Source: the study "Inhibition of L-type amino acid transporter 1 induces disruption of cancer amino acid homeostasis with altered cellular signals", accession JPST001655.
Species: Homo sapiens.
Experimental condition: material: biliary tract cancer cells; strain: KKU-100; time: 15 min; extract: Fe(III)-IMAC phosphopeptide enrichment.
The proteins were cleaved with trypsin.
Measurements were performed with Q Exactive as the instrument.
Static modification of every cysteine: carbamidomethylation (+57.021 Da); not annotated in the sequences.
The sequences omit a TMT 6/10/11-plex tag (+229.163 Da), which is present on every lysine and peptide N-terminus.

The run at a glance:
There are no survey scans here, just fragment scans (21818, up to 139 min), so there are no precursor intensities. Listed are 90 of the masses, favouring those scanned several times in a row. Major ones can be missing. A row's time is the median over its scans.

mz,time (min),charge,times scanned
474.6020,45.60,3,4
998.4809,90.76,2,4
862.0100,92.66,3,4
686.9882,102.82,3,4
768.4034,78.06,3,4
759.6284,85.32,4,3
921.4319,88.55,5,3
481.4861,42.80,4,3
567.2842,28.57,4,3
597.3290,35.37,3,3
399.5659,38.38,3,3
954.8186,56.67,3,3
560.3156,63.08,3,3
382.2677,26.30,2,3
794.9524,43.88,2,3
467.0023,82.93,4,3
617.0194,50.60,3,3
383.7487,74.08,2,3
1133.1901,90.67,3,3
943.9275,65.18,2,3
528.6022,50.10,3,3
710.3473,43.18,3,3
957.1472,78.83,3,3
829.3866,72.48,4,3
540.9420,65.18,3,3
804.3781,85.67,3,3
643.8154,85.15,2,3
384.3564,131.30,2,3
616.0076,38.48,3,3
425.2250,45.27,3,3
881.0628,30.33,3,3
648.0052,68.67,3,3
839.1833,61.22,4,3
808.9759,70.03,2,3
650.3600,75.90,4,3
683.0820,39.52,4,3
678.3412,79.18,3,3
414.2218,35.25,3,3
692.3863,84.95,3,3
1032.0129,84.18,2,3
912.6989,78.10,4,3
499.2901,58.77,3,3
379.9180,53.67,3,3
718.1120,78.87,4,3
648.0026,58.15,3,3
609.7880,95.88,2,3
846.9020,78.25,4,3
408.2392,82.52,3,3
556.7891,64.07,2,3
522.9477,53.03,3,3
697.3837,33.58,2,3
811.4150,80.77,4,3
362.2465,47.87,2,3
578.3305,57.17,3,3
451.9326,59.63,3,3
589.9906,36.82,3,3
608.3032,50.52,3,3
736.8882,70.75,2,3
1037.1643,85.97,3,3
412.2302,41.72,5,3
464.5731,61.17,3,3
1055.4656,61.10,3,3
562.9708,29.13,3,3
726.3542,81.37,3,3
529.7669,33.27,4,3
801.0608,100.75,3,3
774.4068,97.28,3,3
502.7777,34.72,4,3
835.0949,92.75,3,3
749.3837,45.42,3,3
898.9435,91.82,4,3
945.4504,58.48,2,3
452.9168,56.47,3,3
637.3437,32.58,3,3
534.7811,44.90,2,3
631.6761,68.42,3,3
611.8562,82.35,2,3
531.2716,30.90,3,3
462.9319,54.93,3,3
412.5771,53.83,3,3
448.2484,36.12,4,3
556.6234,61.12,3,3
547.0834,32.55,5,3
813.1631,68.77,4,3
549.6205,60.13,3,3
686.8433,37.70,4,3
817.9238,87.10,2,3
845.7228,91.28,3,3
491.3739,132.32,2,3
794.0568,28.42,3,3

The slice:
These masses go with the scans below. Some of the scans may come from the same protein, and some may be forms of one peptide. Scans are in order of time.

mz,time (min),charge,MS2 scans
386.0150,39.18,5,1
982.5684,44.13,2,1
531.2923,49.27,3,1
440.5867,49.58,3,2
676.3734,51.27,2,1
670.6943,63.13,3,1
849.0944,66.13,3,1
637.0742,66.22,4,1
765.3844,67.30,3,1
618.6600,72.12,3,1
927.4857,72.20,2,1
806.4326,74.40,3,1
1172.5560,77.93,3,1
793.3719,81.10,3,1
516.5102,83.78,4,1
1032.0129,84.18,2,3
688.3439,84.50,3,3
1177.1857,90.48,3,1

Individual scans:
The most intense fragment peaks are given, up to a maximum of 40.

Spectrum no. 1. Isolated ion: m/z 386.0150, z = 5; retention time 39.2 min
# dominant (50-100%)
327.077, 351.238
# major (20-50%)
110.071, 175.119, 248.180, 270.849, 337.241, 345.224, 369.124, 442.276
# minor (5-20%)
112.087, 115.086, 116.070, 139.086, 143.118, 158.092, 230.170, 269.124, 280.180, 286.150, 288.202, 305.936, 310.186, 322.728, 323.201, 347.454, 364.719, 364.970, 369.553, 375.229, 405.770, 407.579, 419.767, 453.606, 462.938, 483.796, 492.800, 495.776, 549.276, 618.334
Matches:
#1 KGGHERPPS[Phospho]PGLR (confidence 99%)
Interpreted peaks: {"Imm-H": 110.07, "Imm-R-NH3": 112.09, "y1-NH3": 158.09, "y1": 175.12, "whole tag": 230.17, "b4^3+": 280.18, "ER internal": 286.15, "y2": 288.20, "b2^2+": 322.73, "y3": 345.22, "b3^2+": 351.24, "b6^3+": 375.23, "b7^3+": 407.58, "b4^2+": 419.77, "y4": 442.28, "y9-H3PO4^2+": 495.78}

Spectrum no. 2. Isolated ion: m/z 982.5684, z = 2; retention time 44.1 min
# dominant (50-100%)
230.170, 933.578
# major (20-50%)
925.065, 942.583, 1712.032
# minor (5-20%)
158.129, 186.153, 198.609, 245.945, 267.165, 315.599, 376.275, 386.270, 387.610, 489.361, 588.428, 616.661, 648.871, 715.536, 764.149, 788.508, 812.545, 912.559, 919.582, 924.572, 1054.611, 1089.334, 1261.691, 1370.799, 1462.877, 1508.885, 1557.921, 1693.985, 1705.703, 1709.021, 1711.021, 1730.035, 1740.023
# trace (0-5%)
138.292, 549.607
Matches:
#1 RKS[Phospho]HEAEVLK (confidence 99%)
Interpreted peaks: {"whole tag": 230.17, "y1": 376.28, "b1": 386.27, "y2": 489.36, "y3": 588.43, "a2": 715.54, "y5": 788.51, "b3-H3PO4": 812.55, "p-H3PO4^2+": 933.58, "y7": 1054.61}

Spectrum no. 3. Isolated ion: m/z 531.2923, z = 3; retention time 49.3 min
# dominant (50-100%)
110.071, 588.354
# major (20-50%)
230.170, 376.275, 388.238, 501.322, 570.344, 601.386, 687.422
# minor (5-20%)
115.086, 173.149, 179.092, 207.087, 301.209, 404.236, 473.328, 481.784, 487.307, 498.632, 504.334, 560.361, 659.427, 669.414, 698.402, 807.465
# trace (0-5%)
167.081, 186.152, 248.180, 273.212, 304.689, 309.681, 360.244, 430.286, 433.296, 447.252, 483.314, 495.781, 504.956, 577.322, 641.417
Matches:
#1 ASISVHS[Phospho]PQK (confidence 99%)
Interpreted peaks: {"Imm-H": 110.07, "whole tag": 230.17, "a1": 273.21, "b1": 301.21, "a2": 360.24, "y1": 376.28, "b2": 388.24, "y5-H3PO4^2+": 404.24, "b7-H3PO4^2+": 447.25, "a3": 473.33, "b3-H2O": 483.31, "y2-NH3": 487.31, "b8-H3PO4^2+": 495.78, "p-H3PO4^3+": 498.63, "b3": 501.32, "y2": 504.33, "a4": 560.36, "b4-H2O": 570.34, "b4": 588.35, "y3": 601.39, "a5": 659.43, "b5-H2O": 669.41, "b5": 687.42, "y5-H3PO4": 807.47}

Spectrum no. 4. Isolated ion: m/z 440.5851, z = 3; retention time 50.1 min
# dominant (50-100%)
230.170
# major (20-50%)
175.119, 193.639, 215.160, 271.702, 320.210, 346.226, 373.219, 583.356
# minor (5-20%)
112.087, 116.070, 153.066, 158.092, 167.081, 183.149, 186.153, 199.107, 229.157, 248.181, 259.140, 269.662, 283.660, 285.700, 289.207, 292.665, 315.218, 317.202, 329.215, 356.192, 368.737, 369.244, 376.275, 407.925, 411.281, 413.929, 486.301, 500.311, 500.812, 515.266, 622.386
Matches:
#1 RALS[Phospho]PLPTR (confidence 99%)
Interpreted peaks: {"Imm-R-NH3": 112.09, "y1-NH3": 158.09, "y1": 175.12, "b1^2+": 193.64, "b2^2+": 229.16, "whole tag": 230.17, "y2-NH3": 259.14, "b3^2+": 285.70, "b4-H3PO4^2+": 320.21, "y3-NH3": 356.19, "b5-H3PO4^2+": 368.74, "y3": 373.22, "p-H3PO4^3+": 407.93, "y4": 486.30, "y5": 583.36}

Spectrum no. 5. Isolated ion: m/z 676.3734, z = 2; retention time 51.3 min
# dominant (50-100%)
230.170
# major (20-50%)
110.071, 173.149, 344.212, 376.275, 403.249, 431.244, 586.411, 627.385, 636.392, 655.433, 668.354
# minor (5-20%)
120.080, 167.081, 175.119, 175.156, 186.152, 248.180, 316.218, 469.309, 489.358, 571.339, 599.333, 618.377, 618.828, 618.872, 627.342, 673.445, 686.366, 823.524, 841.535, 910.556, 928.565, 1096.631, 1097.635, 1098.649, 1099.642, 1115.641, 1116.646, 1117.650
Matches:
#1 NSPAS[Phospho]PLK (confidence 99%)
Interpreted peaks: {"whole tag": 230.17, "a1": 316.22, "b1": 344.21, "y1": 376.28, "a2": 403.25, "b2": 431.24, "y2": 489.36, "a4": 571.34, "y3": 586.41, "b4": 599.33, "p-H3PO4^2+": 627.39, "y4-H3PO4": 655.43, "b5-H3PO4": 668.35, "y6-H3PO4": 823.52, "y7-H3PO4": 910.56}

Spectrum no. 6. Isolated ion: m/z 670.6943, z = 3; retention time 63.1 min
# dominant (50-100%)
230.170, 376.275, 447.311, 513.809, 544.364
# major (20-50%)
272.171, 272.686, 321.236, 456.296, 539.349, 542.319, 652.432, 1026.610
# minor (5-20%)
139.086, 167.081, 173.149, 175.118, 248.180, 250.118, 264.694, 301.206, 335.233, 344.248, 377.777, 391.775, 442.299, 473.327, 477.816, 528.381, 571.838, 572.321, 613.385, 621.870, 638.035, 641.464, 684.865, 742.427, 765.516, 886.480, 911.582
Matches:
#1 RGILLEDGSES[Phospho]PAK (confidence 95%)
Interpreted peaks: {"whole tag": 230.17, "y3^2+": 272.69, "b4^2+": 335.23, "y1": 376.28, "b5^2+": 391.78, "y2": 447.31, "b6^2+": 456.30, "b7^2+": 513.81, "a3": 528.38, "b3-NH3": 539.35, "b8^2+": 542.32, "y3": 544.36, "y4-H3PO4": 613.39, "p-H3PO4^3+": 638.04, "b4-NH3": 652.43, "b11-H3PO4^2+": 684.87, "y5-H3PO4": 742.43, "b5-NH3": 765.52, "y7-H3PO4": 886.48, "b6": 911.58, "b7": 1026.61}

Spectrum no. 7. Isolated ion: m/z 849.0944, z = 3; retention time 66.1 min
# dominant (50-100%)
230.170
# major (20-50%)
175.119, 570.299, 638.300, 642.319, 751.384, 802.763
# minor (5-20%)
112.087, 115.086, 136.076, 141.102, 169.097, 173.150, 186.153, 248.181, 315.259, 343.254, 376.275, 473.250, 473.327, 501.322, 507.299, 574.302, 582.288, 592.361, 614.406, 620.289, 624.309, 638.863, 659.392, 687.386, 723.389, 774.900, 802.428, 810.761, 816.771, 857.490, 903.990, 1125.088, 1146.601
Matches:
#1 IGTLQDRPPS[Phospho]PFREPPGSER (confidence 90%)
Interpreted peaks: {"Imm-R-NH3": 112.09, "y1": 175.12, "whole tag": 230.17, "a1": 315.26, "b1": 343.25, "a3": 473.33, "b3": 501.32, "b7^2+": 507.30, "b4": 614.41, "y6-H2O": 624.31, "b10-H3PO4^2+": 638.86, "y6": 642.32, "b11-H3PO4^2+": 687.39, "b6": 857.49}

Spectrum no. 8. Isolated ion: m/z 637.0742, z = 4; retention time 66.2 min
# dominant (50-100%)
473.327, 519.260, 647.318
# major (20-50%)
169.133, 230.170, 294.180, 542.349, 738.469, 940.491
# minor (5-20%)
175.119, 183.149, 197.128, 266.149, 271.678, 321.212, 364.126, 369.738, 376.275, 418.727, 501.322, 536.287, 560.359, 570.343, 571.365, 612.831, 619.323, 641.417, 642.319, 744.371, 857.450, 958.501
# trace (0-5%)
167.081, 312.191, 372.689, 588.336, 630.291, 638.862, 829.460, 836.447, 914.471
The same neutral mass as scan 7, at another charge and at about the same time. Shared peaks include that scan's b3, y1 and y6.
Matches:
#1 IGTLQDRPPS[Phospho]PFREPPGSER (confidence 55%)
Interpreted peaks: {"y1": 175.12, "whole tag": 230.17, "a3": 473.33, "b3": 501.32, "b10-H3PO4^2+": 638.86, "y6": 642.32}

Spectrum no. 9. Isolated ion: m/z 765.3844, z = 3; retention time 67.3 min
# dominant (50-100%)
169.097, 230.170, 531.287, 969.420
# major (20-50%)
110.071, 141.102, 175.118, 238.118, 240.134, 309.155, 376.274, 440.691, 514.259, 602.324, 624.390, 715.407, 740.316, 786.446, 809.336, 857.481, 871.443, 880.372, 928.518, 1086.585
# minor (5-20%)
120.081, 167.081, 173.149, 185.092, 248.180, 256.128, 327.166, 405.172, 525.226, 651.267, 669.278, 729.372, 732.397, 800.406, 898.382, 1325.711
Matches:
#1 S[Phospho]GASGASAAPAASAAAALAPSATR (confidence 90%)
#2 SGAS[Phospho]GASAAPAASAAAALAPSATR (confidence 10%)
The site of the modification is ambiguous.
Interpreted peaks (first sequence): {"AP-CO internal": 141.10, "PS-H2O internal": 167.08, "AP internal": 169.10, "y1": 175.12, "PS internal": 185.09, "whole tag": 230.17, "APS-H2O internal": 238.12, "AAP internal": 240.13, "APS internal": 256.13, "SAAP internal": 327.17, "y5-NH3": 514.26, "b3": 525.23, "y5": 531.29, "y6": 602.32, "b5-H2O": 651.27, "b5": 669.28, "y7": 715.41, "b7-H3PO4": 729.37, "b6": 740.32, "y8": 786.45, "b8-H3PO4": 800.41, "b7-H2O": 809.34, "y9": 857.48, "b9-H3PO4": 871.44, "b8-H2O": 880.37, "b8": 898.38, "y10": 928.52, "b9": 969.42, "y12": 1086.59, "y15": 1325.71}

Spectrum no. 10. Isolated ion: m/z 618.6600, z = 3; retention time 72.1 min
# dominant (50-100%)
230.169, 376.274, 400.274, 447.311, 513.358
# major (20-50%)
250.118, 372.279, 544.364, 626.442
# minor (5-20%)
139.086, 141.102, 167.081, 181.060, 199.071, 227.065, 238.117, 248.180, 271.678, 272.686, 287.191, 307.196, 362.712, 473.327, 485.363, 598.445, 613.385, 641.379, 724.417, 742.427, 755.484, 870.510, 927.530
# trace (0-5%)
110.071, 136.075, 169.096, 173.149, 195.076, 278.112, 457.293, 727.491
Against scan 6, this peptide measures about 156.10 Da lighter. The peaks in common include scan 6's y1, y2, y3 and y3^2+. Moved by the same mass: that scan's b6 to 755.48 (b5 here), b7 to 870.51 (b6 here).
Matches:
#1 GILLEDGSES[Phospho]PAK (confidence 95%)
Interpreted peaks: {"PA-CO internal": 141.10, "PA internal": 169.10, "whole tag": 230.17, "y3^2+": 272.69, "b1": 287.19, "y4-H3PO4^2+": 307.20, "a2": 372.28, "y1": 376.27, "b2": 400.27, "y2": 447.31, "a3": 485.36, "b3": 513.36, "y3": 544.36, "a4": 598.45, "y4-H3PO4": 613.39, "b4": 626.44, "a5": 727.49, "y5-H3PO4": 742.43, "b5": 755.48, "b6": 870.51, "b7": 927.53}

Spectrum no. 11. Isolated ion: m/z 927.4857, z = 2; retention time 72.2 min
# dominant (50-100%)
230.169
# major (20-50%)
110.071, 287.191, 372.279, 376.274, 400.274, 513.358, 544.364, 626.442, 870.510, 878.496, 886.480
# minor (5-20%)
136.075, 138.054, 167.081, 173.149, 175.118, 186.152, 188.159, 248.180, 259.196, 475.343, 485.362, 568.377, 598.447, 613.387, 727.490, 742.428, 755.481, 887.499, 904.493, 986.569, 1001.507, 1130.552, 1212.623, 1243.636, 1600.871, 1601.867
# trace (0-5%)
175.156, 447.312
The same neutral mass as scan 10, in a different charge state and at about the same time. Recurring here: scan 10's b2, b3, b4, b5, b6, y1, y2 and y3.
Matches:
#1 GILLEDGSES[Phospho]PAK (confidence 95%)
Interpreted peaks: {"whole tag": 230.17, "a1": 259.20, "b1": 287.19, "a2": 372.28, "y1": 376.27, "b2": 400.27, "y2": 447.31, "a3": 485.36, "b3": 513.36, "y3": 544.36, "a4": 598.45, "y4-H3PO4": 613.39, "b4": 626.44, "a5": 727.49, "y5-H3PO4": 742.43, "b5": 755.48, "b6": 870.51, "p-H3PO4^2+": 878.50, "y7-H3PO4": 886.48, "y8-H3PO4": 1001.51, "y9-H3PO4": 1130.55, "b10-H3PO4": 1212.62, "y10-H3PO4": 1243.64}

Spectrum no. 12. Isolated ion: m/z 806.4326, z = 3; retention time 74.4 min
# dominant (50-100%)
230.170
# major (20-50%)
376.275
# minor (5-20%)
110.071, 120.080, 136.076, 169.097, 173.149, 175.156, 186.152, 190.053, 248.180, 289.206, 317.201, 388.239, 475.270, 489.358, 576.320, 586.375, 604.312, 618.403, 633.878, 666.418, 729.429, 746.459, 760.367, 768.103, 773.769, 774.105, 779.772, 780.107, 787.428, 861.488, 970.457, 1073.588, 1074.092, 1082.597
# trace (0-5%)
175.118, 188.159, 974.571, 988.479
Matches: no confident match

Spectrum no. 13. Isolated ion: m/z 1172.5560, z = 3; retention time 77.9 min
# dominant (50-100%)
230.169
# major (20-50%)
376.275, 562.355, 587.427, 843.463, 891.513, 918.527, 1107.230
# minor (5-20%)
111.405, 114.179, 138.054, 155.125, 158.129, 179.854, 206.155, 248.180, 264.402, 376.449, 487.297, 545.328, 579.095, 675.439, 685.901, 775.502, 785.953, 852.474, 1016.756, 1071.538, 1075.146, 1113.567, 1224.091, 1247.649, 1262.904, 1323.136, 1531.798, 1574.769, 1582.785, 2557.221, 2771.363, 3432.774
Matches:
#1 KSEDSLLRNS[Phospho]DEEESAS[Phospho]ESELWK (confidence 30%)
#2 KSEDSLLRNS[Phospho]DEEES[Phospho]ASESELWK (confidence 20%)
#3 KSEDS[Phospho]LLRNSDEEESAS[Phospho]ESELWK (confidence 20%)
#4 KSEDS[Phospho]LLRNSDEEES[Phospho]ASESELWK (confidence 15%)
The site of the modification is ambiguous.
Interpreted peaks (first sequence): {"whole tag": 230.17, "y1": 376.28, "y2-NH3": 545.33, "y2": 562.36, "b1": 587.43, "y3": 675.44, "b8-NH3^2+": 685.90, "a3": 775.50, "b10-H3PO4^2+": 785.95, "b11-H3PO4^2+": 843.46, "y5": 891.51, "b4": 918.53, "y9-H3PO4": 1247.65}

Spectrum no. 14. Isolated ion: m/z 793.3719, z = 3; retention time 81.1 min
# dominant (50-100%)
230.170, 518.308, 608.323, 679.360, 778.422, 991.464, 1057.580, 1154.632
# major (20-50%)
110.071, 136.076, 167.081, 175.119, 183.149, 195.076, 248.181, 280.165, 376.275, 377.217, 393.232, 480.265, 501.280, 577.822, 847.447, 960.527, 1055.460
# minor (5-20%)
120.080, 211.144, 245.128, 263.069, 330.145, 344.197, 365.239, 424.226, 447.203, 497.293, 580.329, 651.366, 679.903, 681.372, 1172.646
Matches:
#1 YSQANM[Oxidation]DAPPLS[Phospho]PYPFVR (confidence 99%)
Interpreted peaks: {"Imm-F": 120.08, "Imm-Y": 136.08, "y1": 175.12, "PL-CO internal": 183.15, "PL internal": 211.14, "whole tag": 230.17, "PF internal": 245.13, "M[Oxidation]D internal": 263.07, "PFV internal": 344.20, "a1": 365.24, "b1": 393.23, "y7-H3PO4^2+": 424.23, "b2": 480.27, "y4-NH3": 501.28, "y4": 518.31, "y10-H3PO4^2+": 577.82, "a3": 580.33, "b3": 608.32, "a4": 651.37, "b4": 679.36, "y5": 681.37, "y6": 778.42, "y7-H3PO4": 847.45, "y8-H3PO4": 960.53, "b7-CH4SO": 991.46, "b7": 1055.46, "y9-H3PO4": 1057.58, "y10-H3PO4": 1154.63}

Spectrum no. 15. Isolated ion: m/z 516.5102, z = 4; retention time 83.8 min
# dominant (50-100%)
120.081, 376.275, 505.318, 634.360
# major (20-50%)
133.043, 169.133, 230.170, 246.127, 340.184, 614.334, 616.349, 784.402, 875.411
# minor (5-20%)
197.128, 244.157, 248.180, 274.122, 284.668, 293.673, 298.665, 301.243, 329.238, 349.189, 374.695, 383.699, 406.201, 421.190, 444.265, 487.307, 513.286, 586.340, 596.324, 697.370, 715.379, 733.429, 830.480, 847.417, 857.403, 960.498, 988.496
Matches:
#1 VDS[Phospho]TTCLFPVEEK (confidence 80%)
#2 VDST[Phospho]TCLFPVEEK (confidence 10%)
#3 VDSTT[Phospho]CLFPVEEK (confidence 5%)
The site of the modification is ambiguous.
Interpreted peaks (first sequence): {"Imm-F": 120.08, "Imm-C(cam)": 133.04, "PV-CO internal": 169.13, "PV internal": 197.13, "whole tag": 230.17, "y2-H2O^2+": 244.16, "CL-CO internal": 246.13, "CL internal": 274.12, "a1": 301.24, "b1": 329.24, "y1": 376.28, "CLF internal": 421.19, "b2": 444.27, "y2-H2O": 487.31, "y2": 505.32, "b3-H3PO4": 513.29, "b4-H3PO4": 614.33, "y3-H2O": 616.35, "y3": 634.36, "b5-H3PO4": 715.38, "y4": 733.43, "y5": 830.48, "b6-H3PO4": 875.41, "b7-H3PO4": 988.50}

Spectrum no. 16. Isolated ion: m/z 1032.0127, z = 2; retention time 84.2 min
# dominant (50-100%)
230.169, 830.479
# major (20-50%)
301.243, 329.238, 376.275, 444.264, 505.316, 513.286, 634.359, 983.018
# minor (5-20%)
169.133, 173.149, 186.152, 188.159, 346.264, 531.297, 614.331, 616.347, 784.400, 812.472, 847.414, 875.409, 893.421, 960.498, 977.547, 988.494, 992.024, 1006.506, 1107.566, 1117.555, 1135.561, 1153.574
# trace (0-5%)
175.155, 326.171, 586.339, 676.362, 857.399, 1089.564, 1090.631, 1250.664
Matches:
#1 VDST[Phospho]TCLFPVEEK (confidence 60%)
#2 VDSTT[Phospho]CLFPVEEK (confidence 20%)
#3 VDS[Phospho]TTCLFPVEEK (confidence 15%)
The site of the modification is ambiguous.
Interpreted peaks (first sequence): {"whole tag": 230.17, "a1": 301.24, "PVE internal": 326.17, "b1": 329.24, "y1": 376.28, "b2": 444.26, "y2": 505.32, "b3-H2O": 513.29, "b3": 531.30, "b4-H3PO4": 614.33, "y3-H2O": 616.35, "y3": 634.36, "y9^2+": 676.36, "y5-H2O": 812.47, "y5": 830.48, "b6-H3PO4": 875.41, "y6": 977.55, "p-H3PO4^2+": 983.02, "b7-H3PO4": 988.49, "y7": 1090.63, "b8-H3PO4": 1135.56, "y8": 1250.66}

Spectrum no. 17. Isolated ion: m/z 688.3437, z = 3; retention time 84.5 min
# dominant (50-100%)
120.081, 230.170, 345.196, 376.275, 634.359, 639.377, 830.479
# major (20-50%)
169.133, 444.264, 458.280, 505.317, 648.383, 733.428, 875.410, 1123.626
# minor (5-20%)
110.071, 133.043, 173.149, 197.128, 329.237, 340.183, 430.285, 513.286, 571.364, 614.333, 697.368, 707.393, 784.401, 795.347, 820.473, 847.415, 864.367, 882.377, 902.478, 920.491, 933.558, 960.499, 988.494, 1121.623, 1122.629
Matches:
#1 VDS[Phospho]TTCLFPVEEK (confidence 90%)
#2 VDST[Phospho]TCLFPVEEK (confidence 5%)
The site of the modification is ambiguous.
Interpreted peaks (first sequence): {"Imm-F": 120.08, "Imm-C(cam)": 133.04, "PV-CO internal": 169.13, "PV internal": 197.13, "whole tag": 230.17, "b1": 329.24, "y1": 376.28, "b2": 444.26, "y2": 505.32, "b3-H3PO4": 513.29, "b4-H3PO4": 614.33, "y3": 634.36, "y4": 733.43, "b5-H2O": 795.35, "y5": 830.48, "b6-H3PO4": 875.41, "b7-H3PO4": 988.49}

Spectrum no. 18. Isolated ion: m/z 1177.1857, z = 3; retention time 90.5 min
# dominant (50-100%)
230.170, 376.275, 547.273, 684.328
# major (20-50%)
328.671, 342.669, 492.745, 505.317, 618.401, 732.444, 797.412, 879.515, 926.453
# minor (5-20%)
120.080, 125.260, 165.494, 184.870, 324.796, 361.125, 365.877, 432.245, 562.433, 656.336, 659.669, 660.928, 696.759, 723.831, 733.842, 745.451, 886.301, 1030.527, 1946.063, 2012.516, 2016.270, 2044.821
Matches:
#1 MADHLEGLS[Phospho]S[Phospho]DDEETSTDITNFNLEK (confidence 10%)
#2 MADHLEGLS[Phospho]SDDEETS[Phospho]TDITNFNLEK (confidence 10%)
#3 MADHLEGLSS[Phospho]DDEETS[Phospho]TDITNFNLEK (confidence 10%)
#4 MADHLEGLS[Phospho]SDDEETST[Phospho]DITNFNLEK (confidence 5%)
The site of the modification is ambiguous.
Interpreted peaks (first sequence): {"Imm-F": 120.08, "whole tag": 230.17, "b4^2+": 342.67, "y1": 376.28, "b2": 432.25, "y2": 505.32, "b3": 547.27, "y3": 618.40, "a4": 656.34, "b4": 684.33, "y4": 732.44, "b5": 797.41, "y5": 879.52, "b6": 926.45}

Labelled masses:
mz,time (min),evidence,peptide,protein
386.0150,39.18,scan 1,KGGHERPPS[Phospho]PGLR,PHLDB1
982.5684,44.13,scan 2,RKS[Phospho]HEAEVLK,STMN1
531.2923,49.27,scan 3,ASISVHS[Phospho]PQK,AKAP10
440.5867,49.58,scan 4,RALS[Phospho]PLPTR,PHLDB1
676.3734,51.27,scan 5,NSPAS[Phospho]PLK,AKAP10
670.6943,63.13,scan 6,RGILLEDGSES[Phospho]PAK,RBL2
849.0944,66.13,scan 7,IGTLQDRPPS[Phospho]PFREPPGSER,PHLDB1
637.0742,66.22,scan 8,IGTLQDRPPS[Phospho]PFREPPGSER (uncertain),"PHLDB1, if the peptide is right"
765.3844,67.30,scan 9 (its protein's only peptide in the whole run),S[Phospho]GASGASAAPAASAAAALAPSATR (site uncertain),CENPV (rests on one peptide)
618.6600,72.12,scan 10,GILLEDGSES[Phospho]PAK,RBL2
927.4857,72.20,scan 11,GILLEDGSES[Phospho]PAK,RBL2
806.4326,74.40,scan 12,unknown,-
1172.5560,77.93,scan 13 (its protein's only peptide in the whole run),KSEDSLLRNS[Phospho]DEEESAS[Phospho]ESELWK (site uncertain),FRA10AC1 (rests on one peptide)
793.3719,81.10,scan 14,YSQANM[Oxidation]DAPPLS[Phospho]PYPFVR,RBL2
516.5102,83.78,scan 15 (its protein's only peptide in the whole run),VDS[Phospho]TTCLFPVEEK (site uncertain),GFPT1 (rests on one peptide)
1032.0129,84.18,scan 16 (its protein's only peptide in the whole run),VDST[Phospho]TCLFPVEEK (site uncertain),GFPT1 (rests on one peptide)
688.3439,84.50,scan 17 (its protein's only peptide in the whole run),VDS[Phospho]TTCLFPVEEK (site uncertain),GFPT1 (rests on one peptide)
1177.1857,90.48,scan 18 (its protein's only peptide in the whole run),MADHLEGLS[Phospho]S[Phospho]DDEETSTDITNFNLEK (only a guess),"PAXBP1, if the peptide is right (rests on one peptide)"

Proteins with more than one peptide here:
- Scans 1, 4 and 7: 3 peptides of Pleckstrin homology-like domain family B member 1 (PHLDB1, Q86UU1). These scans cover residues 316-328, 395-414 and 467-475 of its 1377 residues. Scan 8 may belong here too.
- Scans 3 and 5: 2 peptides of A-kinase anchor protein 10, mitochondrial (AKAP10, O43572). These scans cover residues 46-55 and 277-284 of its 662 residues.
- Scans 6, 10, 11 and 14: 3 peptides of Retinoblastoma-like protein 2 (RBL2, Q08999). These scans cover residues 1024-1041 and 1102-1115 of its 1139 residues.